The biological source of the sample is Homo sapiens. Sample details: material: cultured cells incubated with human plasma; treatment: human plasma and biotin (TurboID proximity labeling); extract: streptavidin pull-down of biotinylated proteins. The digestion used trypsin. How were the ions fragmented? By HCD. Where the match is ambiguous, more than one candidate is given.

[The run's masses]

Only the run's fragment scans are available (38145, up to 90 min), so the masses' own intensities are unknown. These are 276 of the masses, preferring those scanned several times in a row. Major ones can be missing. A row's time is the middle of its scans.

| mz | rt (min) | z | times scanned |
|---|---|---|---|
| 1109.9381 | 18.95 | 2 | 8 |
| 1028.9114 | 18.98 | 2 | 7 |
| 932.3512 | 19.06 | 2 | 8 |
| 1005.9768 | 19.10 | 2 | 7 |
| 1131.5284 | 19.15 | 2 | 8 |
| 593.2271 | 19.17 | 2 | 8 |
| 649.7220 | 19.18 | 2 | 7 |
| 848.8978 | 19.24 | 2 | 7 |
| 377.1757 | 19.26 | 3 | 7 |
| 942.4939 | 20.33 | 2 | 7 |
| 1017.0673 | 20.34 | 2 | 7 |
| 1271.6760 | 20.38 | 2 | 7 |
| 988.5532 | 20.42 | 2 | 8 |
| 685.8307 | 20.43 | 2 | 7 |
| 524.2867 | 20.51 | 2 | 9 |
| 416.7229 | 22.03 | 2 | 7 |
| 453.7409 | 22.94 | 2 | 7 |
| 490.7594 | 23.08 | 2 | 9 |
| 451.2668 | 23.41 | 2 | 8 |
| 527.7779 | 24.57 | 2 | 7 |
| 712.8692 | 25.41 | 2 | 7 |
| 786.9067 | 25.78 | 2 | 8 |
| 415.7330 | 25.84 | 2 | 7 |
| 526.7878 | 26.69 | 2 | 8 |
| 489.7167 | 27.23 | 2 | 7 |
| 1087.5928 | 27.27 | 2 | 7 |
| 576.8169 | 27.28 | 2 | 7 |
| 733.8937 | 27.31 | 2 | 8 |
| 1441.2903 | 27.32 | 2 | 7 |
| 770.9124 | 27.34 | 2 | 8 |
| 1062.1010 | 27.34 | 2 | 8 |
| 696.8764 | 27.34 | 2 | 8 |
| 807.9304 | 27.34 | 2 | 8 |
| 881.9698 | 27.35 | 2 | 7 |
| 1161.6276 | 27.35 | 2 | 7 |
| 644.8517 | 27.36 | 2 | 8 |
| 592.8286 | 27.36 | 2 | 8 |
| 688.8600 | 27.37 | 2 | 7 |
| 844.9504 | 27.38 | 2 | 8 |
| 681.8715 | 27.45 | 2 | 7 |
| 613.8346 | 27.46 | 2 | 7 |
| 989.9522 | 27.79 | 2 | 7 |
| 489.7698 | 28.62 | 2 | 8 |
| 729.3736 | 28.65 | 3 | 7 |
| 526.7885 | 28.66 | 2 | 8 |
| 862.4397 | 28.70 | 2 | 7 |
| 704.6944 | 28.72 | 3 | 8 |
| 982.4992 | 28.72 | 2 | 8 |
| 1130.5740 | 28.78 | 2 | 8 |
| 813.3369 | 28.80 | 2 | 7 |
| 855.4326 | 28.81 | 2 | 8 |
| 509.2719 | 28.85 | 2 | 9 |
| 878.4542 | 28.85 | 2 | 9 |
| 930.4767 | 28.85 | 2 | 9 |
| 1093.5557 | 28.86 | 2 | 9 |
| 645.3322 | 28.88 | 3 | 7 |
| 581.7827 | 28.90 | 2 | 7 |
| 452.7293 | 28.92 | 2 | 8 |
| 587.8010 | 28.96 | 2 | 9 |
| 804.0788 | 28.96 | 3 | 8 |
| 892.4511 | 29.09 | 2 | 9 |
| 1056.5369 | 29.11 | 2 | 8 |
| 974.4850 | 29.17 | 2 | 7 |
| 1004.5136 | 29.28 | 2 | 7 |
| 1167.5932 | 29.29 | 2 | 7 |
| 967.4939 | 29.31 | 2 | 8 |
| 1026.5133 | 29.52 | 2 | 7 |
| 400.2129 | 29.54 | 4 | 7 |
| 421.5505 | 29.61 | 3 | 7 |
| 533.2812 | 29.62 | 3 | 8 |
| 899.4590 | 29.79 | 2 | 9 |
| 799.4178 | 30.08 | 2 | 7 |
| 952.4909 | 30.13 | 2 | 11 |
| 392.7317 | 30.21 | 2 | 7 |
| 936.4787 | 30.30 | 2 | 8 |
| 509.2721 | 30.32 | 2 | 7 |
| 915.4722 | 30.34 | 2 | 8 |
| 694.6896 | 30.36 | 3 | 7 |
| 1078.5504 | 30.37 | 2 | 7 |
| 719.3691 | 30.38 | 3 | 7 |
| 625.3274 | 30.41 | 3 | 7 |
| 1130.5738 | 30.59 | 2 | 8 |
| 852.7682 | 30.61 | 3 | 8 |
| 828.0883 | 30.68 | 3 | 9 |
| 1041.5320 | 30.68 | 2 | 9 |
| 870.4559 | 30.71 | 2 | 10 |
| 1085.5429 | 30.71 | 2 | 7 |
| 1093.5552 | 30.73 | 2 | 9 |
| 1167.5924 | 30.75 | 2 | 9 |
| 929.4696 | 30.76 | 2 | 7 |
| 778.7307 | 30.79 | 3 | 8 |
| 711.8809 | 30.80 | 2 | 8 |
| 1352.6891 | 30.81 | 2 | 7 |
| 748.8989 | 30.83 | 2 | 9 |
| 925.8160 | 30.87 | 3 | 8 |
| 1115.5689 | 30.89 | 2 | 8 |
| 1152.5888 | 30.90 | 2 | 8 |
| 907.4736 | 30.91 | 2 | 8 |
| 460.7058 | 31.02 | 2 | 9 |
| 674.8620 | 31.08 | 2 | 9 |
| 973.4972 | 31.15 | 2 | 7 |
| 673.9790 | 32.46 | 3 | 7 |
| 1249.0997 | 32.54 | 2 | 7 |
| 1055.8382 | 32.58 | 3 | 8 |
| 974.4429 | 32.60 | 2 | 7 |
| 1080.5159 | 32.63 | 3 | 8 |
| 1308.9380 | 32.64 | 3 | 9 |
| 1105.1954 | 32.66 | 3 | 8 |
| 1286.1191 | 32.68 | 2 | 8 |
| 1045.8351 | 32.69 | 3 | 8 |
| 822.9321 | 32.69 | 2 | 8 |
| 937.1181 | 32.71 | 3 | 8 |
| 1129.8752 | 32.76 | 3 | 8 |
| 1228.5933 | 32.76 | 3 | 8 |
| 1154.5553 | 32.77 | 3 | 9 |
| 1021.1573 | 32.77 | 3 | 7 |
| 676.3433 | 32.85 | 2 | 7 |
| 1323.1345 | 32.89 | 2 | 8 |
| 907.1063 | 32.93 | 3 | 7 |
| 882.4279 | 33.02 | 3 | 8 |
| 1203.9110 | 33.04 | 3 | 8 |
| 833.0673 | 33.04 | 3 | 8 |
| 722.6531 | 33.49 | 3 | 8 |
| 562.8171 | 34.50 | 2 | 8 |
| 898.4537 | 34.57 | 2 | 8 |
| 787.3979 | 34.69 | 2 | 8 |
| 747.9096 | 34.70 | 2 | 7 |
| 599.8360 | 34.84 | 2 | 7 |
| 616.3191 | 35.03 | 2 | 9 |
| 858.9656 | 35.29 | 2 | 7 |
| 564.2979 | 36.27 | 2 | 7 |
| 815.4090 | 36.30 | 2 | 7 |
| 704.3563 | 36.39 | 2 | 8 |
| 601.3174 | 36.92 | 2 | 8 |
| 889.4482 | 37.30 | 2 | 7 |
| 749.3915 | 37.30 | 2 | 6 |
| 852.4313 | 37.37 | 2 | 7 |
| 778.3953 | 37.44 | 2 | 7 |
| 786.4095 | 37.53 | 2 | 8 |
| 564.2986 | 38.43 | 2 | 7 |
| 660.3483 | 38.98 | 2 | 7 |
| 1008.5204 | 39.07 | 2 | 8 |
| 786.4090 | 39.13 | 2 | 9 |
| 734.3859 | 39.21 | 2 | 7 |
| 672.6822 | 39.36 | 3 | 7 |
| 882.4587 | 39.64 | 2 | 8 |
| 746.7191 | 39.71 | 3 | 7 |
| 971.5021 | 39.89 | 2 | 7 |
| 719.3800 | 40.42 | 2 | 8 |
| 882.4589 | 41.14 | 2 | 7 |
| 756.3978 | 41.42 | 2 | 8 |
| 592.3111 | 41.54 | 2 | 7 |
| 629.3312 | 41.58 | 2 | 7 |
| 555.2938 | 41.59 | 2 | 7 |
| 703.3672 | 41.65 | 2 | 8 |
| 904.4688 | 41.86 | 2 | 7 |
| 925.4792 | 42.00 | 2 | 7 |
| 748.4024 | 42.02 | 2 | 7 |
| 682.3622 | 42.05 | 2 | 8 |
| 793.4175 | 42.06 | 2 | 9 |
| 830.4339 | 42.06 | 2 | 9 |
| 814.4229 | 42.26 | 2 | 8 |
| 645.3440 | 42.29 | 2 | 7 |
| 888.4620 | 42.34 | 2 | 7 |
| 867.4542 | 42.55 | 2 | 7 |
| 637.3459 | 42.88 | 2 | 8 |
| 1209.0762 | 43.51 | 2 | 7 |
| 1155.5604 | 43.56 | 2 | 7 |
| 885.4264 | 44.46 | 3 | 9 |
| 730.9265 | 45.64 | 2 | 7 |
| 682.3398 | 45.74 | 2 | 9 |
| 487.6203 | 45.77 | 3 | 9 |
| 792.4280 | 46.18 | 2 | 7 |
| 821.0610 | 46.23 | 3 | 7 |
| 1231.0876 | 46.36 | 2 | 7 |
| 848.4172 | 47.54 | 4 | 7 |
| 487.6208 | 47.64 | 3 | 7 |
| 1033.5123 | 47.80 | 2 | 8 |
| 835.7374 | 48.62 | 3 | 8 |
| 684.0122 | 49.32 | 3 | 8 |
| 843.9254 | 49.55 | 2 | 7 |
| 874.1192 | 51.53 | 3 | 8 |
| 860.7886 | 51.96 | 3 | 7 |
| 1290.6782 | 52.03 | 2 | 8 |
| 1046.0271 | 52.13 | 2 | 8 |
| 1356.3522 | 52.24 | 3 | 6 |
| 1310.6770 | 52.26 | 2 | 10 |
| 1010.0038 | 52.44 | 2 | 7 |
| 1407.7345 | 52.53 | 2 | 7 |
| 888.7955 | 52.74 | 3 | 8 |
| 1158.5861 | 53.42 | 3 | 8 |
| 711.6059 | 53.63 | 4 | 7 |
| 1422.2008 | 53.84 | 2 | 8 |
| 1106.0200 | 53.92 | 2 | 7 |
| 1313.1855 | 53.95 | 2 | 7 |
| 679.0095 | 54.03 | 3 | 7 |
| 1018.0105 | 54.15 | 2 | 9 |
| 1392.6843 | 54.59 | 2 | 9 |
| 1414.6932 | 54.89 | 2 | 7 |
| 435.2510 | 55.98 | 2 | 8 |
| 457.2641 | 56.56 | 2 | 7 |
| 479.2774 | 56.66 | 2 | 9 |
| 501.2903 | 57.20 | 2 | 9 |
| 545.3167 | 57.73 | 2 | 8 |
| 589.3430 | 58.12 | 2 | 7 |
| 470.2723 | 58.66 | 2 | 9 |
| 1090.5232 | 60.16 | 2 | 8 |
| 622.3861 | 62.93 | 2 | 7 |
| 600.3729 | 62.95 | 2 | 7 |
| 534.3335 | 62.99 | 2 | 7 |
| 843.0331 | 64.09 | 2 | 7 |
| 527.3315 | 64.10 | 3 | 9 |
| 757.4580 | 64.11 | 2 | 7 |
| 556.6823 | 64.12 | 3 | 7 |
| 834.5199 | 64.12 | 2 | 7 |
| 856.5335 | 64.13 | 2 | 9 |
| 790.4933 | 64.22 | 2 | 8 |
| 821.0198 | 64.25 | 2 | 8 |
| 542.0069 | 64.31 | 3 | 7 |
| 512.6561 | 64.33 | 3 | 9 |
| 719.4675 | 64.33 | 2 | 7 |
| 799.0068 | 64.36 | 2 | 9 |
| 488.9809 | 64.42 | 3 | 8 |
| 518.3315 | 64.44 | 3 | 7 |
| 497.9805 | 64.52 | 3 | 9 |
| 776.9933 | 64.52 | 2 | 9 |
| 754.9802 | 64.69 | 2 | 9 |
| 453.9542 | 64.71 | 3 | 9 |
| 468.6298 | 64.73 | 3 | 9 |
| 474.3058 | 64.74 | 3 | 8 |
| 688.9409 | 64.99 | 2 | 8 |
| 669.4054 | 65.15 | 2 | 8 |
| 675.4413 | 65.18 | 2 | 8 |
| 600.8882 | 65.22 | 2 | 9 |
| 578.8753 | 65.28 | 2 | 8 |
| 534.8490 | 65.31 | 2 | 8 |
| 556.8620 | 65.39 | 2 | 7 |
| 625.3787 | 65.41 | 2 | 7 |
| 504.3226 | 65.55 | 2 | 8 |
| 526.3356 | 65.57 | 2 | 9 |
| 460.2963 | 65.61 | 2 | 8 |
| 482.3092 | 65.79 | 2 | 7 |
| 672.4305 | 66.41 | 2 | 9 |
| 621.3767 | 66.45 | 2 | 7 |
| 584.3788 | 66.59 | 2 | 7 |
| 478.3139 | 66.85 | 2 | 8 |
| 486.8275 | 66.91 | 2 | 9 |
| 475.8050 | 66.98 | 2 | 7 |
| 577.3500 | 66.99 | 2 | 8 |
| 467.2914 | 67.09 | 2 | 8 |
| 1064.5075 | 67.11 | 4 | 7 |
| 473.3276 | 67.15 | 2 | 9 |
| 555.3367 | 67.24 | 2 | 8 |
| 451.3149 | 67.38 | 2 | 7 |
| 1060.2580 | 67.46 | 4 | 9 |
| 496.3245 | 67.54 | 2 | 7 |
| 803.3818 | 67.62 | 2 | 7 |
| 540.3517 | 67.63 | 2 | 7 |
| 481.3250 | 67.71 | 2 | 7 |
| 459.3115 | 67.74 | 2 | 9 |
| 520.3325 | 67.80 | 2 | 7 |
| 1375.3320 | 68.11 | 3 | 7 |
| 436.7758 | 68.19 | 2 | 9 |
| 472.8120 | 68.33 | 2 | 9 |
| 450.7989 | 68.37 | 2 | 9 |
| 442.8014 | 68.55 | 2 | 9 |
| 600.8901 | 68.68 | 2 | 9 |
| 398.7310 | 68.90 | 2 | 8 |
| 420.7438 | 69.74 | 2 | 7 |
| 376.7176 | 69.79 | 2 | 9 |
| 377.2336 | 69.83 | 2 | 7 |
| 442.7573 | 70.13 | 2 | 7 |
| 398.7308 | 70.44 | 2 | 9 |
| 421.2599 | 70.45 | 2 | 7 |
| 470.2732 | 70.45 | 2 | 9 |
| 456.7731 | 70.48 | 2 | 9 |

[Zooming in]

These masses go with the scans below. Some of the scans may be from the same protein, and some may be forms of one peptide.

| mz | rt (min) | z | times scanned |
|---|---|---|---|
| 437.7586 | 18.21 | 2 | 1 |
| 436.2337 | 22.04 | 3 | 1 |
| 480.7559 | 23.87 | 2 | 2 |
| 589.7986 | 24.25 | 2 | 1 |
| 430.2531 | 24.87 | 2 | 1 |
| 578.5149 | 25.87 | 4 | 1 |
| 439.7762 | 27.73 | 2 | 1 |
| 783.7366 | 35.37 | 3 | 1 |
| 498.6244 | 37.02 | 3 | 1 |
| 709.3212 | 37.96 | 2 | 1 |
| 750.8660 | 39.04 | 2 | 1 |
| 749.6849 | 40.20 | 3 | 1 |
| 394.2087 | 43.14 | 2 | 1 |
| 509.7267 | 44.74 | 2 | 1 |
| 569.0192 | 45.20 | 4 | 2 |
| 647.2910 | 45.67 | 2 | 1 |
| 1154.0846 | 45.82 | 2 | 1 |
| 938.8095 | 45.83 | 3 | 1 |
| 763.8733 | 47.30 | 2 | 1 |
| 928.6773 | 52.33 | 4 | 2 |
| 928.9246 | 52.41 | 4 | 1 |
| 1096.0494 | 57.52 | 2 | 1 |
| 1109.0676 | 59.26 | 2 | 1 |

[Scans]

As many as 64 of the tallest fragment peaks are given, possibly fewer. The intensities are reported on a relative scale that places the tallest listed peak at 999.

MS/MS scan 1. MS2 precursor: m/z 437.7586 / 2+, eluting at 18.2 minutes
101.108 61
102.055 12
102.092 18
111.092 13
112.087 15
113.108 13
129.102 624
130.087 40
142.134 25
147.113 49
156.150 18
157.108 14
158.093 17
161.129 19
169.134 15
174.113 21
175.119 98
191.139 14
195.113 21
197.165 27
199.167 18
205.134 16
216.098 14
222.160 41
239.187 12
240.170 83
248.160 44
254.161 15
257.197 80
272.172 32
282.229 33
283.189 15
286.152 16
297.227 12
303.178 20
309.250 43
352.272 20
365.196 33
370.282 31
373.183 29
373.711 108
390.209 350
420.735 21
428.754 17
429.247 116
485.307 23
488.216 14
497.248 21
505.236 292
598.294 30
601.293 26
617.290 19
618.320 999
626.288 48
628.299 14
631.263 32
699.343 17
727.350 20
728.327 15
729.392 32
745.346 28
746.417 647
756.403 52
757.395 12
Best hit: KKIDSQR
Probability: 99%
Labelled peaks: 175.119 -> y1, 303.178 -> y2, 390.209 -> y3, 505.236 -> y4, 618.320 -> y5, 746.417 -> y6, 373.711 -> y6^2+, 257.197 -> b2, 370.282 -> b3, 485.307 -> b4, 157.108 -> y1-H2O, 158.093 -> y1-NH3, 286.152 -> y2-NH3, 373.183 -> y3-NH3, 601.293 -> y5-NH3, 729.392 -> y6-NH3, 365.196 -> y6-NH3^2+, 239.187 -> b2-H2O, 240.170 -> b2-NH3, 352.272 -> b3-H2O, 101.108 -> a1, 428.754 -> prec-H2O^2+, 429.247 -> prec-NH3^2+, 216.098 -> int(SQ), 112.087 -> immonium R-NH3

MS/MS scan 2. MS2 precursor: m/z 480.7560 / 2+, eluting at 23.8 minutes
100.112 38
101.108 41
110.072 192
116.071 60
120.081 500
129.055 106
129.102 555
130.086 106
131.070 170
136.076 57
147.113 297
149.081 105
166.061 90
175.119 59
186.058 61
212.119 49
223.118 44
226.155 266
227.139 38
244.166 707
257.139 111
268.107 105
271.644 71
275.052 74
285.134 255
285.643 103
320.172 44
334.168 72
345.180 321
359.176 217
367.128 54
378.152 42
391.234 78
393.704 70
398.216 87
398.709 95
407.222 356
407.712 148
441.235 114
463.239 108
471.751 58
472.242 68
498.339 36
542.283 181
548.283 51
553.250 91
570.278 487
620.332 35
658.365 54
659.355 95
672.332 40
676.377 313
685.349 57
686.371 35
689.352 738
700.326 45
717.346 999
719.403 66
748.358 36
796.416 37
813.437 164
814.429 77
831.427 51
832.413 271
Best hit: FHREFPK
Probability: 99%
Labelled peaks: 147.113 -> y1, 244.166 -> y2, 391.234 -> y3, 676.377 -> y5, 813.437 -> y6, 407.222 -> y6^2+, 285.134 -> b2, 441.235 -> b3, 570.278 -> b4, 285.643 -> b4^2+, 717.346 -> b5, 359.176 -> b5^2+, 129.102 -> y1-H2O, 130.086 -> y1-NH3, 226.155 -> y2-H2O, 227.139 -> y2-NH3, 658.365 -> y5-H2O, 659.355 -> y5-NH3, 796.416 -> y6-NH3, 398.216 -> y6-H2O^2+, 398.709 -> y6-NH3^2+, 553.250 -> b4-NH3, 700.326 -> b5-NH3, 257.139 -> a2, 542.283 -> a4, 689.352 -> a5, 471.751 -> prec-H2O^2+, 472.242 -> prec-NH3^2+, 101.108 -> immonium K, 110.072 -> immonium H, 120.081 -> immonium F

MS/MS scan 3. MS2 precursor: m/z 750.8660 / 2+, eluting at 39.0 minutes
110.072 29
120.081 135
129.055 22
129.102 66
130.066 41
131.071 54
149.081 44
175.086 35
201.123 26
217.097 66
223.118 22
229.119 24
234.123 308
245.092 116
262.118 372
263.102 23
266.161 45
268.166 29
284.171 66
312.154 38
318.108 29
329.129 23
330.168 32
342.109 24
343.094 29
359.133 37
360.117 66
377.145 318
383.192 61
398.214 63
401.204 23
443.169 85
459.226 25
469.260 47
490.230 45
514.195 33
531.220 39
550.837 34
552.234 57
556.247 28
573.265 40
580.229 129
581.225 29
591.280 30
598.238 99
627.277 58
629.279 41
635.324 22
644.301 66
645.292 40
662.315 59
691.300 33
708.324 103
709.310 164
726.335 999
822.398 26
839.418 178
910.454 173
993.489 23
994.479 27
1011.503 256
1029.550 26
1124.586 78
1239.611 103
Best hit: NFDLTAIPC[Carbamidomethyl]ANHK
Probability: 99%
Labelled peaks: 284.171 -> y2, 398.214 -> y3, 629.279 -> y5, 726.335 -> y6, 839.418 -> y7, 910.454 -> y8, 1011.503 -> y9, 1124.586 -> y10, 1239.611 -> y11, 262.118 -> b2, 377.145 -> b3, 490.230 -> b4, 591.280 -> b5, 662.315 -> b6, 129.102 -> y1-H2O, 266.161 -> y2-H2O, 709.310 -> y6-NH3, 822.398 -> y7-NH3, 993.489 -> y9-H2O, 994.479 -> y9-NH3, 245.092 -> b2-NH3, 359.133 -> b3-H2O, 360.117 -> b3-NH3, 573.265 -> b5-H2O, 644.301 -> b6-H2O, 645.292 -> b6-NH3, 234.123 -> a2, 201.123 -> int(DL-CO), 229.119 -> int(DL), 263.102 -> int(FD), 312.154 -> int(DLT-H2O), 329.129 -> int(PC[Carbamidomethyl]A), 330.168 -> int(DLT), 401.204 -> int(DLTA), 443.169 -> int(PC[Carbamidomethyl]AN), 580.229 -> int(PC[Carbamidomethyl]ANH), 110.072 -> immonium H, 120.081 -> immonium F

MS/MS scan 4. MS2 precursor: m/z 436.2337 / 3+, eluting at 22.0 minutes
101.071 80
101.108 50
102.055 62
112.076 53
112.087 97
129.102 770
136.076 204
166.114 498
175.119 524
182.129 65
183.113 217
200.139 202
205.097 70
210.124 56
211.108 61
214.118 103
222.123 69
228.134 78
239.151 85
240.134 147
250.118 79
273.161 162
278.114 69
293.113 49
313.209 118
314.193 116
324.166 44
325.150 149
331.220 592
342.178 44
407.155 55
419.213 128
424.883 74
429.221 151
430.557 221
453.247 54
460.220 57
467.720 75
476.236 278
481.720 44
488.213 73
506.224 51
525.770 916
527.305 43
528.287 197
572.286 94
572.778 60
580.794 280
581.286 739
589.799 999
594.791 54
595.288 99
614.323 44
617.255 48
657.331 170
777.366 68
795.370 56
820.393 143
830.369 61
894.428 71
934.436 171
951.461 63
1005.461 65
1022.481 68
Best hit: KQVNYEVDRR
Probability: 99%
Labelled peaks: 175.119 -> y1, 331.220 -> y2, 166.114 -> y2^2+, 273.161 -> y4^2+, 419.213 -> y6^2+, 951.461 -> y7, 476.236 -> y7^2+, 525.770 -> y8^2+, 589.799 -> y9^2+, 313.209 -> y2-H2O, 314.193 -> y2-NH3, 429.221 -> y3-NH3, 527.305 -> y4-H2O, 528.287 -> y4-NH3, 657.331 -> y5-NH3, 820.393 -> y6-NH3, 934.436 -> y7-NH3, 467.720 -> y7-NH3^2+, 580.794 -> y9-H2O^2+, 581.286 -> y9-NH3^2+, 239.151 -> b2-H2O, 240.134 -> b2-NH3, 453.247 -> b4-NH3, 101.108 -> a1, 430.557 -> prec-NH3^3+, 200.139 -> int(QV-CO), 214.118 -> int(VN), 228.134 -> int(QV), 250.118 -> int(NY-CO), 278.114 -> int(NY), 293.113 -> int(YE), 342.178 -> int(QVN), 407.155 -> int(NYE), 506.224 -> int(VNYE), 101.071 -> immonium Q, 102.055 -> immonium E, 112.087 -> immonium R-NH3, 136.076 -> immonium Y

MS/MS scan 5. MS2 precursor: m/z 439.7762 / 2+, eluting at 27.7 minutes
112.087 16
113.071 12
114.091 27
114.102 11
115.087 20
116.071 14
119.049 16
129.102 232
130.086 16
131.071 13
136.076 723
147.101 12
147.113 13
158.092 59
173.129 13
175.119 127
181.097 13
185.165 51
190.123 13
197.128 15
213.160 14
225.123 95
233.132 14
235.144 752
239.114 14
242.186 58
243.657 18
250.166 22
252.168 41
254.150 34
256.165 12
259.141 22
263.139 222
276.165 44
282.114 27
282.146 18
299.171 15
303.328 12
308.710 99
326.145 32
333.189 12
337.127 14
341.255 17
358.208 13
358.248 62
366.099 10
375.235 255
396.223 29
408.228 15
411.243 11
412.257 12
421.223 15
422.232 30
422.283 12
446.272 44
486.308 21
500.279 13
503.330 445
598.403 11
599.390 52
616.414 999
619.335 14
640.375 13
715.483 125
Best hit: YVLKVTR
Probability: 99%
Labelled peaks: 175.119 -> y1, 276.165 -> y2, 375.235 -> y3, 503.330 -> y4, 252.168 -> y4^2+, 616.414 -> y5, 308.710 -> y5^2+, 715.483 -> y6, 358.248 -> y6^2+, 263.139 -> b2, 158.092 -> y1-NH3, 259.141 -> y2-NH3, 598.403 -> y5-H2O, 599.390 -> y5-NH3, 486.308 -> b4-H2O, 243.657 -> b4-H2O^2+, 235.144 -> a2, 185.165 -> int(VL-CO), 213.160 -> int(VL), 242.186 -> int(LK), 341.255 -> int(VLK), 112.087 -> immonium R-NH3, 136.076 -> immonium Y

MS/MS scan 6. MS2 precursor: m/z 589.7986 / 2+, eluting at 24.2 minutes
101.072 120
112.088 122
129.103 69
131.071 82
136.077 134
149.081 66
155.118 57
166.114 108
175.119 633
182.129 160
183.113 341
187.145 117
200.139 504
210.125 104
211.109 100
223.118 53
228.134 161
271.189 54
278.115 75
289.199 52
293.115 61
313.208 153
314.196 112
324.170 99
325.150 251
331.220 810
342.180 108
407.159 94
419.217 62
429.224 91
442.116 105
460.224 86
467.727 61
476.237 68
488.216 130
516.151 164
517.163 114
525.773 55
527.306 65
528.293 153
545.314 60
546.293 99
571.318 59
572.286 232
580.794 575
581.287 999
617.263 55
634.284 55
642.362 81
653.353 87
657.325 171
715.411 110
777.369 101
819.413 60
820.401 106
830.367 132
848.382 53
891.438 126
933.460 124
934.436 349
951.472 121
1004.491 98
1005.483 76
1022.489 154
Against scan 4, this peptide measures about 128.10 Da lighter. Recurring here: scan 4's y1, y2, y6^2+, y7, y7^2+ and y8^2+.
Best hit: QVNYEVDRR
Probability: 99%
Labelled peaks: 175.119 -> y1, 331.220 -> y2, 545.314 -> y4, 419.217 -> y6^2+, 951.472 -> y7, 476.237 -> y7^2+, 525.773 -> y8^2+, 228.134 -> b2, 342.180 -> b3, 634.284 -> b5, 848.382 -> b7, 1004.491 -> b8, 313.208 -> y2-H2O, 314.196 -> y2-NH3, 429.224 -> y3-NH3, 527.306 -> y4-H2O, 528.293 -> y4-NH3, 657.325 -> y5-NH3, 819.413 -> y6-H2O, 820.401 -> y6-NH3, 933.460 -> y7-H2O, 934.436 -> y7-NH3, 467.727 -> y7-NH3^2+, 210.125 -> b2-H2O, 211.109 -> b2-NH3, 324.170 -> b3-H2O, 325.150 -> b3-NH3, 488.216 -> b4-NH3, 617.263 -> b5-NH3, 830.367 -> b7-H2O, 101.072 -> a1, 200.139 -> a2, 580.794 -> prec-H2O^2+, 581.287 -> prec-NH3^2+, 278.115 -> int(NY), 293.115 -> int(YE), 407.159 -> int(NYE), 112.088 -> immonium R-NH3, 136.077 -> immonium Y

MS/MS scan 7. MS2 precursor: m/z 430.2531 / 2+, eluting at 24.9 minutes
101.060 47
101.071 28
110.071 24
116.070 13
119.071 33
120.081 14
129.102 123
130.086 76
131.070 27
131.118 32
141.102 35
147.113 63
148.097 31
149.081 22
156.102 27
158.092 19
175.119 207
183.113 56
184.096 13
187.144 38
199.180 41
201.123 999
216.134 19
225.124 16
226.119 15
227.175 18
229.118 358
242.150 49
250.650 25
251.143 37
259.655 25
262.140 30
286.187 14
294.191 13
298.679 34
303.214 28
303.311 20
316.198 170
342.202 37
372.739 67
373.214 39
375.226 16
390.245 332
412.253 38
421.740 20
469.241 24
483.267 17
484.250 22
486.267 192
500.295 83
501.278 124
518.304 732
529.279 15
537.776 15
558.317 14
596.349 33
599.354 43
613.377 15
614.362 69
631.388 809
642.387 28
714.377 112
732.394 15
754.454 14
Best hit: DLLQSKR
Probability: 99%
Labelled peaks: 175.119 -> y1, 303.214 -> y2, 390.245 -> y3, 518.304 -> y4, 259.655 -> y4^2+, 631.388 -> y5, 316.198 -> y5^2+, 372.739 -> y6^2+, 229.118 -> b2, 342.202 -> b3, 158.092 -> y1-NH3, 286.187 -> y2-NH3, 500.295 -> y4-H2O, 501.278 -> y4-NH3, 250.650 -> y4-H2O^2+, 251.143 -> y4-NH3^2+, 613.377 -> y5-H2O, 614.362 -> y5-NH3, 201.123 -> a2, 421.740 -> prec-NH3^2+, 199.180 -> int(LL-CO), 216.134 -> int(SK), 227.175 -> int(LL), 242.150 -> int(LQ), 101.071 -> immonium Q
Likely interfering peptide: RLTDLDK (2+), giving 147.113 -> y1, 262.140 -> y2, 375.226 -> y3, 486.267 -> b4, 599.354 -> b5, 714.377 -> b6

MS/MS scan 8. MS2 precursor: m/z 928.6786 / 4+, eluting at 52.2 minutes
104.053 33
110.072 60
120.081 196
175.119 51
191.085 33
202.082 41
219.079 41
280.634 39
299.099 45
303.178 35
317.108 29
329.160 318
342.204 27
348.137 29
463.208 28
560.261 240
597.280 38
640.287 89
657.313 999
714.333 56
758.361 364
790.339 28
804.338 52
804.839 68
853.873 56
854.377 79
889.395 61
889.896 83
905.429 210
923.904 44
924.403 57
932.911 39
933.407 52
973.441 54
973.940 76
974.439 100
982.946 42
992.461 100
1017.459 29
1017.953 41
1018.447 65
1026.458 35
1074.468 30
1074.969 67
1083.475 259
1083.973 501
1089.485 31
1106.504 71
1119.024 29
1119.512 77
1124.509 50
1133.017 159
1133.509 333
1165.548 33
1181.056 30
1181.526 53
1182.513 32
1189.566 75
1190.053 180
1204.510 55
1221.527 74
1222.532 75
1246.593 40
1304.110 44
Best hit: MSFSSNLNHYGMTHVASVSDVLLDNSFTPPC[Carbamidomethyl]QR
Probability: 99%
Labelled peaks: 175.119 -> y1, 303.178 -> y2, 463.208 -> y3, 560.261 -> y4, 280.634 -> y4^2+, 657.313 -> y5, 329.160 -> y5^2+, 758.361 -> y6, 905.429 -> y7, 992.461 -> y8, 1106.504 -> y9, 1221.527 -> y10, 219.079 -> b2, 1018.447 -> b9, 804.338 -> b14^2+, 853.873 -> b15^2+, 889.395 -> b16^2+, 932.911 -> b17^2+, 1083.475 -> b20^2+, 1133.017 -> b21^2+, 640.287 -> y5-NH3, 1089.485 -> y9-NH3, 1204.510 -> y10-NH3, 348.137 -> b3-H2O, 923.904 -> b17-H2O^2+, 924.403 -> b17-NH3^2+, 973.441 -> b18-H2O^2+, 1074.468 -> b20-H2O^2+, 1074.969 -> b20-NH3^2+, 191.085 -> a2, 202.082 -> int(SN), 299.099 -> int(DNS-H2O), 317.108 -> int(DNS), 342.204 -> int(LLD), 104.053 -> immonium M, 110.072 -> immonium H, 120.081 -> immonium F, 804.839 -> b14^2+ iso1, 854.377 -> b15^2+ iso1, 889.896 -> b16^2+ iso1, 933.407 -> b17^2+ iso1, 973.940 -> b18-H2O^2+ iso1, 974.439 -> b18-H2O^2+ iso2, 1083.973 -> b20^2+ iso1, 1133.509 -> b21^2+ iso1, 1222.532 -> y10 iso1

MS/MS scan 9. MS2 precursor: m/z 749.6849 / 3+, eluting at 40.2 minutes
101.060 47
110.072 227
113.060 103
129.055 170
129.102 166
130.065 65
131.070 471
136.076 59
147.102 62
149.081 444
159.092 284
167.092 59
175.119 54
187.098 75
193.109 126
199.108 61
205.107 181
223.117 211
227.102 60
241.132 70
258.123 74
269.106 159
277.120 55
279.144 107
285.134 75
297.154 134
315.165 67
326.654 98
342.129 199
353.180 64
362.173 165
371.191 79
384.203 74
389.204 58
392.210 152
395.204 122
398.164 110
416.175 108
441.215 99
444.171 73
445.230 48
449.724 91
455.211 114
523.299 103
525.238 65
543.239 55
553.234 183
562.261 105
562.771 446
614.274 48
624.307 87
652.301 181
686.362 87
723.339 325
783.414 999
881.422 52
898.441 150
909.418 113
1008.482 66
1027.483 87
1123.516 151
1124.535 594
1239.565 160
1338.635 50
Best hit: HMFHVAWVDPEDPYKGYR
Probability: 99%
Labelled peaks: 175.119 -> y1, 395.204 -> y3, 523.299 -> y4, 686.362 -> y5, 783.414 -> y6, 392.210 -> y6^2+, 898.441 -> y7, 449.724 -> y7^2+, 1027.483 -> y8, 1124.535 -> y9, 562.771 -> y9^2+, 1239.565 -> y10, 1338.635 -> y11, 269.106 -> b2, 416.175 -> b3, 553.234 -> b4, 277.120 -> b4^2+, 652.301 -> b5, 326.654 -> b5^2+, 723.339 -> b6, 362.173 -> b6^2+, 909.418 -> b7, 455.211 -> b7^2+, 1008.482 -> b8, 1123.516 -> b9, 562.261 -> b9^2+, 881.422 -> y7-NH3, 441.215 -> y7-NH3^2+, 398.164 -> b3-H2O, 525.238 -> a4, 624.307 -> a5, 199.108 -> int(PE-CO), 227.102 -> int(PE), 258.123 -> int(AW), 285.134 -> int(FH), 342.129 -> int(DPE), 384.203 -> int(FHV), 110.072 -> immonium H, 136.076 -> immonium Y, 159.092 -> immonium W

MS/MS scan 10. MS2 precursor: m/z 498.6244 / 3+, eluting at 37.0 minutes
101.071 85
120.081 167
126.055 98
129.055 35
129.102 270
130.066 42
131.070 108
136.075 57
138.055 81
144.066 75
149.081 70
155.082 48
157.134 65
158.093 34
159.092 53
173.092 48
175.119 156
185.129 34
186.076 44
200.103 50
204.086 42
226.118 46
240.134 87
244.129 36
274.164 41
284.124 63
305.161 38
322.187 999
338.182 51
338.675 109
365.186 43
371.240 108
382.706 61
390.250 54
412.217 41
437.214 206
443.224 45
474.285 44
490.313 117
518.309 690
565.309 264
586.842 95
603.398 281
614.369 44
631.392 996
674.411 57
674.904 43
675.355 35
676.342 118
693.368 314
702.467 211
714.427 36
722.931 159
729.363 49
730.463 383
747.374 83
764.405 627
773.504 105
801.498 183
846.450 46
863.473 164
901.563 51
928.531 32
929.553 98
Best hit: RLTFLVAQKDFR
Probability: 99%
Labelled peaks: 175.119 -> y1, 322.187 -> y2, 437.214 -> y3, 565.309 -> y4, 693.368 -> y5, 764.405 -> y6, 382.706 -> y6^2+, 863.473 -> y7, 371.240 -> b3, 518.309 -> b4, 631.392 -> b5, 730.463 -> b6, 801.498 -> b7, 929.553 -> b8, 586.842 -> b10^2+, 158.093 -> y1-NH3, 305.161 -> y2-NH3, 675.355 -> y5-H2O, 676.342 -> y5-NH3, 338.182 -> y5-H2O^2+, 338.675 -> y5-NH3^2+, 747.374 -> y6-NH3, 846.450 -> y7-NH3, 614.369 -> b5-NH3, 490.313 -> a4, 603.398 -> a5, 702.467 -> a6, 773.504 -> a7, 901.563 -> a8, 200.103 -> int(AQ), 244.129 -> int(KD), 443.224 -> int(AQKD), 101.071 -> immonium Q, 120.081 -> immonium F

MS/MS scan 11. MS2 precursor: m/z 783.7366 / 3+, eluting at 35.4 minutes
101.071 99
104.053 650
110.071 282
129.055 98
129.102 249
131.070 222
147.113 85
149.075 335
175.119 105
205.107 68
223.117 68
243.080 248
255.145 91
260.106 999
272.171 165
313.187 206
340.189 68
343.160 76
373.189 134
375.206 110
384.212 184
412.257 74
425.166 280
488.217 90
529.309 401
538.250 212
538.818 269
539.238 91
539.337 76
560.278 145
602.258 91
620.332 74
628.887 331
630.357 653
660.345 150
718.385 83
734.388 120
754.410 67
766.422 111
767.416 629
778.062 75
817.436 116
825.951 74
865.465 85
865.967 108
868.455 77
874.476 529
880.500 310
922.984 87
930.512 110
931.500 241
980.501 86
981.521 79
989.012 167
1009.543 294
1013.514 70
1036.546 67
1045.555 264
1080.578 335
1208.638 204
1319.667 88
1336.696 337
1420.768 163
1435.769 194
Best hit: MQLDNPSKVQQAELHTGSLPR
Probability: 99%
Labelled peaks: 175.119 -> y1, 272.171 -> y2, 529.309 -> y5, 630.357 -> y6, 767.416 -> y7, 384.212 -> y7^2+, 880.500 -> y8, 1009.543 -> y9, 1080.578 -> y10, 1208.638 -> y11, 1336.696 -> y12, 1435.769 -> y13, 718.385 -> y13^2+, 825.951 -> y15^2+, 874.476 -> y16^2+, 931.500 -> y17^2+, 989.012 -> y18^2+, 1045.555 -> y19^2+, 260.106 -> b2, 373.189 -> b3, 488.217 -> b4, 602.258 -> b5, 1013.514 -> b9, 255.145 -> y2-NH3, 375.206 -> y7-H2O^2+, 1319.667 -> y12-NH3, 660.345 -> y12-NH3^2+, 817.436 -> y15-NH3^2+, 865.465 -> y16-H2O^2+, 865.967 -> y16-NH3^2+, 922.984 -> y17-NH3^2+, 980.501 -> y18-NH3^2+, 1036.546 -> y19-H2O^2+, 243.080 -> b2-NH3, 778.062 -> prec-NH3^3+, 313.187 -> int(PSK), 343.160 -> int(LDN), 412.257 -> int(PSKV), 101.071 -> immonium Q, 104.053 -> immonium M, 110.071 -> immonium H

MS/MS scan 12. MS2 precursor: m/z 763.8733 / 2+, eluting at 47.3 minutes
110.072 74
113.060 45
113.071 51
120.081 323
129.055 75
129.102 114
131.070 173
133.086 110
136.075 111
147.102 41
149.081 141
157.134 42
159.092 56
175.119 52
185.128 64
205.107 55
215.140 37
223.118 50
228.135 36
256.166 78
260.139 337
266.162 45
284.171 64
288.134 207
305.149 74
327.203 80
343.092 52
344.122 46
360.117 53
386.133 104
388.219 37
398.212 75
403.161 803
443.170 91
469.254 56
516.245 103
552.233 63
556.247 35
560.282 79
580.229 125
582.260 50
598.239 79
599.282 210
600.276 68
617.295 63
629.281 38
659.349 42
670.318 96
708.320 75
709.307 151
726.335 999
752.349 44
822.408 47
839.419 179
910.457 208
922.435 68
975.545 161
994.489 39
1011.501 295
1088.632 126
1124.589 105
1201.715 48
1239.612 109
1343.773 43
Compared with scan 3, the neutral mass is about 26.01 Da heavier. Recurring here: that scan's y3, y5, y6, y7, y8, y9, y10 and y11. Moved by the same mass: that scan's b2 to 288.134, b3 to 403.161, b4 to 516.245, b5 to 617.295.
Best hit: [Delta:H(2)C(2)]-NFDLTAIPC[Carbamidomethyl]ANHK
Probability: 90%
Labelled peaks: 284.171 -> y2, 398.212 -> y3, 469.254 -> y4, 629.281 -> y5, 726.335 -> y6, 839.419 -> y7, 910.457 -> y8, 1011.501 -> y9, 1124.589 -> y10, 1239.612 -> y11, 288.134 -> b2, 403.161 -> b3, 516.245 -> b4, 617.295 -> b5, 129.102 -> y1-H2O, 266.162 -> y2-H2O, 709.307 -> y6-NH3, 386.133 -> b3-NH3, 599.282 -> b5-H2O, 670.318 -> b6-H2O, 113.071 -> a1, 260.139 -> a2, 157.134 -> int(AI-CO), 185.128 -> int(AI), 215.140 -> int(LT), 443.170 -> int(PC[Carbamidomethyl]AN), 580.229 -> int(PC[Carbamidomethyl]ANH), 110.072 -> immonium H, 120.081 -> immonium F

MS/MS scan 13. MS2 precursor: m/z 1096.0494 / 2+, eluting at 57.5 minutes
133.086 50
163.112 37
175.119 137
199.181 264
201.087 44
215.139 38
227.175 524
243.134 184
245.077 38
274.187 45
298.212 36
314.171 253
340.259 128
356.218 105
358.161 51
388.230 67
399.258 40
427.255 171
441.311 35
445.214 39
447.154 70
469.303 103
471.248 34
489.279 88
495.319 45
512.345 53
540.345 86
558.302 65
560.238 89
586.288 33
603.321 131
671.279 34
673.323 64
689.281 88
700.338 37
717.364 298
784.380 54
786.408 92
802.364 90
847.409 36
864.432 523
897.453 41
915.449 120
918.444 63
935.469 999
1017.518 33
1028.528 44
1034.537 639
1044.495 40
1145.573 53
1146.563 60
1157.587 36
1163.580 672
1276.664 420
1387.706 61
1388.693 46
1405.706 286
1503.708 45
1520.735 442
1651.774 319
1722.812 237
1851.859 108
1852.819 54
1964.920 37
Best hit: LLLEAMDELEVAFNNTNVR
Probability: 90%
Labelled peaks: 175.119 -> y1, 274.187 -> y2, 388.230 -> y3, 489.279 -> y4, 603.321 -> y5, 717.364 -> y6, 864.432 -> y7, 935.469 -> y8, 1034.537 -> y9, 1163.580 -> y10, 1276.664 -> y11, 1405.706 -> y12, 1520.735 -> y13, 1651.774 -> y14, 1722.812 -> y15, 1851.859 -> y16, 227.175 -> b2, 340.259 -> b3, 469.303 -> b4, 786.408 -> b7, 915.449 -> b8, 1028.528 -> b9, 586.288 -> y5-NH3, 700.338 -> y6-NH3, 847.409 -> y7-NH3, 918.444 -> y8-NH3, 1017.518 -> y9-NH3, 1145.573 -> y10-H2O, 1146.563 -> y10-NH3, 1387.706 -> y12-H2O, 1503.708 -> y13-NH3, 199.181 -> a2, 201.087 -> int(EA), 215.139 -> int(LE-CO), 243.134 -> int(LE), 245.077 -> int(DE), 314.171 -> int(LEA), 356.218 -> int(LLE), 358.161 -> int(DEL), 427.255 -> int(LLEA), 445.214 -> int(LEAM), 447.154 -> int(EAMD), 471.248 -> int(ELEV)

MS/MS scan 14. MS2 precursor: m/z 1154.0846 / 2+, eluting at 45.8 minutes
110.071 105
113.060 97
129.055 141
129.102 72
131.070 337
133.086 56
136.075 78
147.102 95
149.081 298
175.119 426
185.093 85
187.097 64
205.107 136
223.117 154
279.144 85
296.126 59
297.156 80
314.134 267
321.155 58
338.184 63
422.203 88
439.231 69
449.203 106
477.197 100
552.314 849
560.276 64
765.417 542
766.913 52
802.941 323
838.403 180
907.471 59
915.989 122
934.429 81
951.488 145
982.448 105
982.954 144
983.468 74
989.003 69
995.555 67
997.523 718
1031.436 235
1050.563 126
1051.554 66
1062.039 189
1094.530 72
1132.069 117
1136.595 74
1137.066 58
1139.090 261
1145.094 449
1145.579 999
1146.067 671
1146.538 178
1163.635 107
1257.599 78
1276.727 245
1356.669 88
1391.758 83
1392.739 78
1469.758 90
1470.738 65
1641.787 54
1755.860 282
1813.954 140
Best hit: SPEYPEGRDIIVIGNDITYR
Probability: 99%
Labelled peaks: 175.119 -> y1, 338.184 -> y2, 439.231 -> y3, 552.314 -> y4, 838.403 -> y7, 951.488 -> y8, 1050.563 -> y9, 1163.635 -> y10, 1276.727 -> y11, 1391.758 -> y12, 802.941 -> y14^2+, 915.989 -> y16^2+, 997.523 -> y17^2+, 1062.039 -> y18^2+, 185.093 -> b2, 314.134 -> b3, 477.197 -> b4, 1031.436 -> b9, 1257.599 -> b11, 1356.669 -> b12, 1469.758 -> b13, 1755.860 -> b16, 321.155 -> y2-NH3, 422.203 -> y3-NH3, 765.417 -> y13-H2O^2+, 1813.954 -> y16-NH3, 907.471 -> y16-NH3^2+, 989.003 -> y17-NH3^2+, 296.126 -> b3-H2O, 449.203 -> a4, 1145.094 -> prec-H2O^2+, 1145.579 -> prec-NH3^2+, 136.075 -> immonium Y

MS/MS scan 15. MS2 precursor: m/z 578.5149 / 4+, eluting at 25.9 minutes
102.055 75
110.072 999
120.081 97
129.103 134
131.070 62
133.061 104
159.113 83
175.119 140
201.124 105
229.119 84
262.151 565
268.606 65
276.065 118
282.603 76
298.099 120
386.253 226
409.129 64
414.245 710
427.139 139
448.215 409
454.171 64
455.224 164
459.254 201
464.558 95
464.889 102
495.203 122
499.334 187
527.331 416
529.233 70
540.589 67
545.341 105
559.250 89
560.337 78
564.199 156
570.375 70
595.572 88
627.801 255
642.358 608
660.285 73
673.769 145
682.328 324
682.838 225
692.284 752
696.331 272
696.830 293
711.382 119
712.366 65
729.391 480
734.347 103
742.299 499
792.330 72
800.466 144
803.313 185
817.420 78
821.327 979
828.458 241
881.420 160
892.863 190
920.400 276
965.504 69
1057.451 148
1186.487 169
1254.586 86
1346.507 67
Best hit: RVSALN[Deamidated]SVHC[Carbamidomethyl]EHVEDEGESR
Probability: 99%
Labelled peaks: 175.119 -> y1, 262.151 -> y2, 448.215 -> y4, 692.284 -> y6, 821.327 -> y7, 920.400 -> y8, 1057.451 -> y9, 529.233 -> y9^2+, 1186.487 -> y10, 1346.507 -> y11, 673.769 -> y11^2+, 742.299 -> y12^2+, 495.203 -> y12^3+, 892.863 -> y15^2+, 595.572 -> y15^3+, 414.245 -> b4, 527.331 -> b5, 642.358 -> b6, 729.391 -> b7, 828.458 -> b8, 965.504 -> b9, 1254.586 -> b11, 627.801 -> b11^2+, 696.331 -> b12^2+, 464.558 -> b12^3+, 540.589 -> b14^3+, 559.250 -> y5-H2O, 803.313 -> y7-H2O, 120.081 -> b2-NH3^2+, 711.382 -> b7-H2O, 712.366 -> b7-NH3, 386.253 -> a4, 499.334 -> a5, 800.466 -> a8, 201.124 -> int(LN[Deamidated]-CO), 229.119 -> int(LN[Deamidated]), 298.099 -> int(HC[Carbamidomethyl]), 409.129 -> int(HC[Carbamidomethyl]E-H2O), 427.139 -> int(HC[Carbamidomethyl]E), 564.199 -> int(HC[Carbamidomethyl]EH), 102.055 -> immonium E, 110.072 -> immonium H, 464.889 -> b12^3+ iso1, 696.830 -> b12^2+ iso1

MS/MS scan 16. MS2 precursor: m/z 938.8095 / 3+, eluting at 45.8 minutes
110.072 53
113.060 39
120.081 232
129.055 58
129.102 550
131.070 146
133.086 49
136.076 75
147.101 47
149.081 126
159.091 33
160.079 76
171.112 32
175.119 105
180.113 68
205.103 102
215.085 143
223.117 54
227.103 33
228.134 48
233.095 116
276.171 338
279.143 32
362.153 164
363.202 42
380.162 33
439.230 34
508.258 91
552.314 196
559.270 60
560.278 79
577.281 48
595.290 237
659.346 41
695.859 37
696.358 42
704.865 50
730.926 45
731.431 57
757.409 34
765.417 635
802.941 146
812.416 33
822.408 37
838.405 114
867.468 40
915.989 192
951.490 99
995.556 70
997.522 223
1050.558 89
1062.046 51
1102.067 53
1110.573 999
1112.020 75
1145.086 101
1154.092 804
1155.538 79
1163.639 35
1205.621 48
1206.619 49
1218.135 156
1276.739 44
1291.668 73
Relative to scan 14, this peptide measures about 507.25 Da heavier. Recurring here: scan 14's y7, y8, y9, y10, y14^2+, y16^2+, y17^2+ and y18^2+.
Best hit: MTFKSPEYPEGRDIIVIGNDITYR
Probability: 99%
Labelled peaks: 175.119 -> y1, 439.230 -> y3, 552.314 -> y4, 838.405 -> y7, 951.490 -> y8, 1050.558 -> y9, 1163.639 -> y10, 802.941 -> y14^2+, 867.468 -> y15^2+, 915.989 -> y16^2+, 997.522 -> y17^2+, 1062.046 -> y18^2+, 1110.573 -> y19^2+, 1154.092 -> y20^2+, 1218.135 -> y21^2+, 1291.668 -> y22^2+, 233.095 -> b2, 380.162 -> b3, 508.258 -> b4, 595.290 -> b5, 1145.086 -> y20-H2O^2+, 215.085 -> b2-H2O, 362.153 -> b3-H2O, 577.281 -> b5-H2O, 205.103 -> a2, 171.112 -> int(IG), 227.103 -> int(PE), 276.171 -> int(FK), 363.202 -> int(FKS), 120.081 -> immonium F, 136.076 -> immonium Y

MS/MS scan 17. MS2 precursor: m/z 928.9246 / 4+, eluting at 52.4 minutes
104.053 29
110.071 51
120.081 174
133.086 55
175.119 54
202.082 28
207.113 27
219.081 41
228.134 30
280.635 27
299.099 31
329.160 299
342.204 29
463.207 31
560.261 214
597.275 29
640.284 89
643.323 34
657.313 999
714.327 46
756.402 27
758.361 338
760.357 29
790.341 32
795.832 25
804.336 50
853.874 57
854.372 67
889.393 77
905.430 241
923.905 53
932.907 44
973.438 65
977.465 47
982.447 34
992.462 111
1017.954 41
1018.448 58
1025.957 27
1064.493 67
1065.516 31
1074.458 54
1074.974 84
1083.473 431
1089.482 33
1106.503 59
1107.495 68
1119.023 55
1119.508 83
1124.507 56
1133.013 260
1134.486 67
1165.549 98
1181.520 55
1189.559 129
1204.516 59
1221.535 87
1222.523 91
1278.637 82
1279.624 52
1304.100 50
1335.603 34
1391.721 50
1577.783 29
Relative to scan 8, the neutral mass is about 0.98 Da heavier. The peaks in common include that scan's y3, y4, y4^2+, y5, y5^2+, y6, y7 and y8. Moved by the same mass: scan 8's y9 to 1107.495, y10 to 1222.523.
Best hit: MSFSSNLNHYGMTHVASVSDVLLDN[Deamidated]SFTPPC[Carbamidomethyl]QR
Probability: 60%
Labelled peaks: 175.119 -> y1, 463.207 -> y3, 560.261 -> y4, 280.635 -> y4^2+, 657.313 -> y5, 329.160 -> y5^2+, 758.361 -> y6, 905.430 -> y7, 992.462 -> y8, 1107.495 -> y9, 1222.523 -> y10, 1335.603 -> y11, 1165.549 -> y31^3+, 219.081 -> b2, 1018.448 -> b9, 1181.520 -> b10, 804.336 -> b14^2+, 853.874 -> b15^2+, 889.393 -> b16^2+, 932.907 -> b17^2+, 982.447 -> b18^2+, 1025.957 -> b19^2+, 1083.473 -> b20^2+, 1133.013 -> b21^2+, 1189.559 -> b22^2+, 640.284 -> y5-NH3, 1089.482 -> y9-H2O, 1204.516 -> y10-H2O, 795.832 -> b14-NH3^2+, 923.905 -> b17-H2O^2+, 973.438 -> b18-H2O^2+, 1074.458 -> b20-H2O^2+, 1074.974 -> b20-NH3^2+, 1124.507 -> b21-NH3^2+, 202.082 -> int(SN), 228.134 -> int(NL), 342.204 -> int(LLD), 104.053 -> immonium M, 110.071 -> immonium H, 120.081 -> immonium F, 854.372 -> b15^2+ iso1

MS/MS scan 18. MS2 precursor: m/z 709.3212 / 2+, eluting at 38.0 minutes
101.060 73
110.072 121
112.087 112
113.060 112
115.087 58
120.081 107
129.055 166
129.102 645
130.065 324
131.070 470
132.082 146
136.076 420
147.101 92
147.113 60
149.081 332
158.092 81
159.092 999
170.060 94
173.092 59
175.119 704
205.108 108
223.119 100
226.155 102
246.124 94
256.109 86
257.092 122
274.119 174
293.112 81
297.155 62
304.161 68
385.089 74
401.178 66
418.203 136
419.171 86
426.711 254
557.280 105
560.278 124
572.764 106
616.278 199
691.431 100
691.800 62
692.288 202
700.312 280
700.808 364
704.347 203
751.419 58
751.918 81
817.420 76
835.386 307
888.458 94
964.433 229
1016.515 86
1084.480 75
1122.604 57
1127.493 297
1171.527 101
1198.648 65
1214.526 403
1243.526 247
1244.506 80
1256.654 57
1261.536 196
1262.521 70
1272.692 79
Best hit: WSYEMFRNER
Probability: 99%
Labelled peaks: 175.119 -> y1, 304.161 -> y2, 418.203 -> y3, 426.711 -> y6^2+, 572.764 -> y8^2+, 616.278 -> y9^2+, 274.119 -> b2, 1243.526 -> b9, 158.092 -> y1-NH3, 401.178 -> y3-NH3, 557.280 -> y4-NH3, 704.347 -> y5-NH3, 835.386 -> y6-NH3, 964.433 -> y7-NH3, 1127.493 -> y8-NH3, 1214.526 -> y9-NH3, 256.109 -> b2-H2O, 419.171 -> b3-H2O, 246.124 -> a2, 700.312 -> prec-H2O^2+, 700.808 -> prec-NH3^2+, 293.112 -> int(YE), 112.087 -> immonium R-NH3, 120.081 -> immonium F, 136.076 -> immonium Y, 159.092 -> immonium W

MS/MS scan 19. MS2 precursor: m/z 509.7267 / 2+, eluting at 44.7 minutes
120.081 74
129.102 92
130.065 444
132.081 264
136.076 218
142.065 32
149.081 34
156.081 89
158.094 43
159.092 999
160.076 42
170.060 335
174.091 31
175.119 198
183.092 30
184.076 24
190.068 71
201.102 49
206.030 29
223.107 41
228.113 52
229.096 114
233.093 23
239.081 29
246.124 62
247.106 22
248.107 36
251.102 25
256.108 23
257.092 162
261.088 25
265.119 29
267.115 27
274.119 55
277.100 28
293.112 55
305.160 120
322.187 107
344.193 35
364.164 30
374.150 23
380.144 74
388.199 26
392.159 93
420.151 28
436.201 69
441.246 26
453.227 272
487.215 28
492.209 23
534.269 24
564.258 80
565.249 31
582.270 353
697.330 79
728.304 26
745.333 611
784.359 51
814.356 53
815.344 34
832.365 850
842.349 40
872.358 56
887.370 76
Best hit: WSYEMFR
Probability: 99%
Labelled peaks: 175.119 -> y1, 322.187 -> y2, 453.227 -> y3, 582.270 -> y4, 745.333 -> y5, 832.365 -> y6, 274.119 -> b2, 158.094 -> y1-NH3, 305.160 -> y2-NH3, 436.201 -> y3-NH3, 564.258 -> y4-H2O, 565.249 -> y4-NH3, 728.304 -> y5-NH3, 364.164 -> y5-H2O^2+, 814.356 -> y6-H2O, 815.344 -> y6-NH3, 256.108 -> b2-H2O, 246.124 -> a2, 223.107 -> int(SY-CO), 233.093 -> int(EM-CO), 251.102 -> int(SY), 261.088 -> int(EM), 265.119 -> int(YE-CO), 293.112 -> int(YE), 380.144 -> int(SYE), 120.081 -> immonium F, 136.076 -> immonium Y, 159.092 -> immonium W

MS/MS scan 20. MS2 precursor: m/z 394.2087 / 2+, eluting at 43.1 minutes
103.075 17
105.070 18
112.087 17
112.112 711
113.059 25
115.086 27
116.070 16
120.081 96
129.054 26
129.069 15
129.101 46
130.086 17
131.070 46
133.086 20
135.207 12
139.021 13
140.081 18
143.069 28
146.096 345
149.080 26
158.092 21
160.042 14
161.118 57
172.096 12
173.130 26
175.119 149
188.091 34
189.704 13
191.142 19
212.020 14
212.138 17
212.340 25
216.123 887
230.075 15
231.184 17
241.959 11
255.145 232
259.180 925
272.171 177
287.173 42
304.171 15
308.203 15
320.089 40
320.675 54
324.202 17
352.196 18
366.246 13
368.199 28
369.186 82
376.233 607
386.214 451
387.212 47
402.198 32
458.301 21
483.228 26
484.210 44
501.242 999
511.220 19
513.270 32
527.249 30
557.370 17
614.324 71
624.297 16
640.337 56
Best hit: KASDPNR
Probability: 50%
Labelled peaks: 175.119 -> y1, 386.214 -> y3, 501.242 -> y4, 287.173 -> b3, 402.198 -> b4, 158.092 -> y1-NH3, 369.186 -> y3-NH3, 483.228 -> y4-H2O, 484.210 -> y4-NH3, 112.087 -> immonium R-NH3

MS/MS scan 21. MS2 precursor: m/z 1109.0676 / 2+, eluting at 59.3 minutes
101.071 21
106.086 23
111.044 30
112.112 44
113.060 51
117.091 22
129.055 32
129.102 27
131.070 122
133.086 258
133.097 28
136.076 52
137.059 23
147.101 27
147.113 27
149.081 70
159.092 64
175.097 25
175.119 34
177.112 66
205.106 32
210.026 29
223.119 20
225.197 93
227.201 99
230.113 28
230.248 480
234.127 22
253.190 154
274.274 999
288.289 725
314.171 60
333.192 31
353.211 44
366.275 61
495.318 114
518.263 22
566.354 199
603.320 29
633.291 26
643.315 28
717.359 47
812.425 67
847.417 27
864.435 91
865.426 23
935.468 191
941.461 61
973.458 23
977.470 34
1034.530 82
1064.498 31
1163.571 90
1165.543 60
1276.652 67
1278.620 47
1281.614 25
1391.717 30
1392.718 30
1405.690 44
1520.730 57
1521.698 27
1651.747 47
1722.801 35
Compared with scan 13, the neutral mass is about 26.04 Da heavier. The peaks in common include scan 13's y8, y9, y10, y11, y12, y13, y14 and y15. Moved by the same mass: scan 13's b7 to 812.425.
Best hit: [Delta:H(2)C(2)]-LLLEAMDELEVAFNNTNVR
Probability: 90%
Labelled peaks: 175.119 -> y1, 603.320 -> y5, 717.359 -> y6, 864.435 -> y7, 935.468 -> y8, 1034.530 -> y9, 1163.571 -> y10, 1276.652 -> y11, 1405.690 -> y12, 1520.730 -> y13, 1651.747 -> y14, 1722.801 -> y15, 253.190 -> b2, 366.275 -> b3, 495.318 -> b4, 566.354 -> b5, 812.425 -> b7, 941.461 -> b8, 847.417 -> y7-NH3, 112.112 -> a1, 225.197 -> a2, 314.171 -> int(LEA)

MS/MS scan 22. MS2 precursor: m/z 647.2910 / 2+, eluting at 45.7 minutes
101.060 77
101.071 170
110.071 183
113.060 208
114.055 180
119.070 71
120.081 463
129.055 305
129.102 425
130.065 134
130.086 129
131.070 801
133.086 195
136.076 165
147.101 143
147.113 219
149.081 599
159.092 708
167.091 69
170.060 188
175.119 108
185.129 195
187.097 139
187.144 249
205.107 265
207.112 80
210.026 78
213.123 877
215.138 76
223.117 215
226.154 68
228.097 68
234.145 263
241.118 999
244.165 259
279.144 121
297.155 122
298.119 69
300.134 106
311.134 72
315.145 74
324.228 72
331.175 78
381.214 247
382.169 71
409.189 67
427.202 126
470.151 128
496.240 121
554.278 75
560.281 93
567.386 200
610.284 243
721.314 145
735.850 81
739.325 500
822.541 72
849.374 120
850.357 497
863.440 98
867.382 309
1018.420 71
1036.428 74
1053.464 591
Best hit: [Delta:H(2)C(2)]-VDWQENDFSK
Probability: 85%
Labelled peaks: 147.113 -> y1, 234.145 -> y2, 381.214 -> y3, 496.240 -> y4, 610.284 -> y5, 739.325 -> y6, 867.382 -> y7, 1053.464 -> y8, 241.118 -> b2, 427.202 -> b3, 129.102 -> y1-H2O, 130.086 -> y1-NH3, 721.314 -> y6-H2O, 849.374 -> y7-H2O, 850.357 -> y7-NH3, 1036.428 -> y8-NH3, 409.189 -> b3-H2O, 213.123 -> a2, 315.145 -> int(WQ), 101.071 -> immonium Q, 120.081 -> immonium F, 159.092 -> immonium W

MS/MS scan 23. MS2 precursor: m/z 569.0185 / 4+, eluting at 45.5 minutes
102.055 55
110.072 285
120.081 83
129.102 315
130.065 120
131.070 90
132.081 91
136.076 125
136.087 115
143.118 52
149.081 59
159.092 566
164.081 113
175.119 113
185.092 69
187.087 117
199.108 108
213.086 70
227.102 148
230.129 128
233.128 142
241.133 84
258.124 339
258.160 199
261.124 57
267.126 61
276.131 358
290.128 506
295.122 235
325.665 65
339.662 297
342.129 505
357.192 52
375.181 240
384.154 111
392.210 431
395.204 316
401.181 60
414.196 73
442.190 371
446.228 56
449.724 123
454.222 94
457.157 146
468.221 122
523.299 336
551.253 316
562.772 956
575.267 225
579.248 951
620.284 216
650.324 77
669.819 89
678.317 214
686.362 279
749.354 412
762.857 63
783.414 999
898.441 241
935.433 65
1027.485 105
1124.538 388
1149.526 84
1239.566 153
Relative to scan 9, this peptide measures about 26.01 Da heavier. Recurring here: scan 9's y6, y6^2+, y7, y7^2+, y8, y9, y9^2+ and y10. Shifted by that mass, divided by the ion's charge: scan 9's b2 to 295.122, b3 to 442.190, b4 to 579.248, b4^2+ to 290.128, b5 to 678.317.
Best hit: [Delta:H(2)C(2)]-HMFHVAWVDPEDPYKGYR
Probability: 85%
Labelled peaks: 175.119 -> y1, 395.204 -> y3, 523.299 -> y4, 686.362 -> y5, 783.414 -> y6, 392.210 -> y6^2+, 898.441 -> y7, 449.724 -> y7^2+, 1027.485 -> y8, 1124.538 -> y9, 562.772 -> y9^2+, 1239.566 -> y10, 620.284 -> y10^2+, 669.819 -> y11^2+, 762.857 -> y12^2+, 164.081 -> b1, 295.122 -> b2, 442.190 -> b3, 579.248 -> b4, 290.128 -> b4^2+, 678.317 -> b5, 339.662 -> b5^2+, 749.354 -> b6, 375.181 -> b6^2+, 935.433 -> b7, 468.221 -> b7^2+, 1149.526 -> b9, 575.267 -> b9^2+, 136.087 -> a1, 267.126 -> a2, 414.196 -> a3, 551.253 -> a4, 650.324 -> a5, 185.092 -> int(DP-CO), 199.108 -> int(PE-CO), 213.086 -> int(DP), 227.102 -> int(PE), 230.129 -> int(AW-CO), 233.128 -> int(PY-CO), 258.124 -> int(AW), 261.124 -> int(PY), 342.129 -> int(DPE), 357.192 -> int(VAW), 401.181 -> int(WVD), 457.157 -> int(DPED), 102.055 -> immonium E, 110.072 -> immonium H, 120.081 -> immonium F, 136.076 -> immonium Y, 159.092 -> immonium W

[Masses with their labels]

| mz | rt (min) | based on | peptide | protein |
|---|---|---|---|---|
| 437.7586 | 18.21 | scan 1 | KKIDSQR | ACACA |
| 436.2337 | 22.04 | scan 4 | KQVNYEVDRR | ACACA |
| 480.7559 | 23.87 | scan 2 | FHREFPK | ACACA |
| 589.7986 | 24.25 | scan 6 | QVNYEVDRR | ACACA |
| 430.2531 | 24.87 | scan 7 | DLLQSKR | ACACA |
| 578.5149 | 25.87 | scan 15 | RVSALN[Deamidated]SVHC[Carbamidomethyl]EHVEDEGESR | ACACA |
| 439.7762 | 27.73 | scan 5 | YVLKVTR | ACACA |
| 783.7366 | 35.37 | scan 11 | MQLDNPSKVQQAELHTGSLPR | ACACA |
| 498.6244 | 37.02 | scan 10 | RLTFLVAQKDFR | ACACA |
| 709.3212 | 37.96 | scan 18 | WSYEMFRNER | ACACA |
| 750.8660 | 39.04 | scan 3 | NFDLTAIPC[Carbamidomethyl]ANHK | ACACA |
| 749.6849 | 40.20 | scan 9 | HMFHVAWVDPEDPYKGYR | ACACA |
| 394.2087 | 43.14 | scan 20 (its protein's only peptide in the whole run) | KASDPNR (uncertain) | PRC1, if the peptide is right (rests on one peptide) |
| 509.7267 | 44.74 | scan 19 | WSYEMFR | ACACA |
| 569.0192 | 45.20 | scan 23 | [Delta:H(2)C(2)]-HMFHVAWVDPEDPYKGYR | ACACA |
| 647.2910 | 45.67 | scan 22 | [Delta:H(2)C(2)]-VDWQENDFSK | ACACA |
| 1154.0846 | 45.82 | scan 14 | SPEYPEGRDIIVIGNDITYR | ACACA |
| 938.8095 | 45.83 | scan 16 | MTFKSPEYPEGRDIIVIGNDITYR | ACACA |
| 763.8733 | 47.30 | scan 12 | [Delta:H(2)C(2)]-NFDLTAIPC[Carbamidomethyl]ANHK | ACACA |
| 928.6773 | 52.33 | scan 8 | MSFSSNLNHYGMTHVASVSDVLLDNSFTPPC[Carbamidomethyl]QR | ACACA |
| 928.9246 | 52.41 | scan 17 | MSFSSNLNHYGMTHVASVSDVLLDN[Deamidated]SFTPPC[Carbamidomethyl]QR (uncertain) | ACACA, if the peptide is right |
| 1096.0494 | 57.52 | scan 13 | LLLEAMDELEVAFNNTNVR | ACACA |
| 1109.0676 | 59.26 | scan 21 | [Delta:H(2)C(2)]-LLLEAMDELEVAFNNTNVR | ACACA |

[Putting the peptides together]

- Scans 1, 2, 3, 4, 5, 6, 7, 8, 9, 10, 11, 12, 13, 14, 15, 16, 18, 19, 21, 22 and 23: 18 peptides of Acetyl-CoA carboxylase 1 (ACACA, Q13085). These scans cover residues 92-98, 140-149, 267-276, 681-687, 818-838, 1200-1232, 1326-1354, 1388-1400, 1449-1467, 1581-1587, 1664-1687, 1732-1749 and 1760-1779 of its 2346 residues. Scan 17 may belong here too.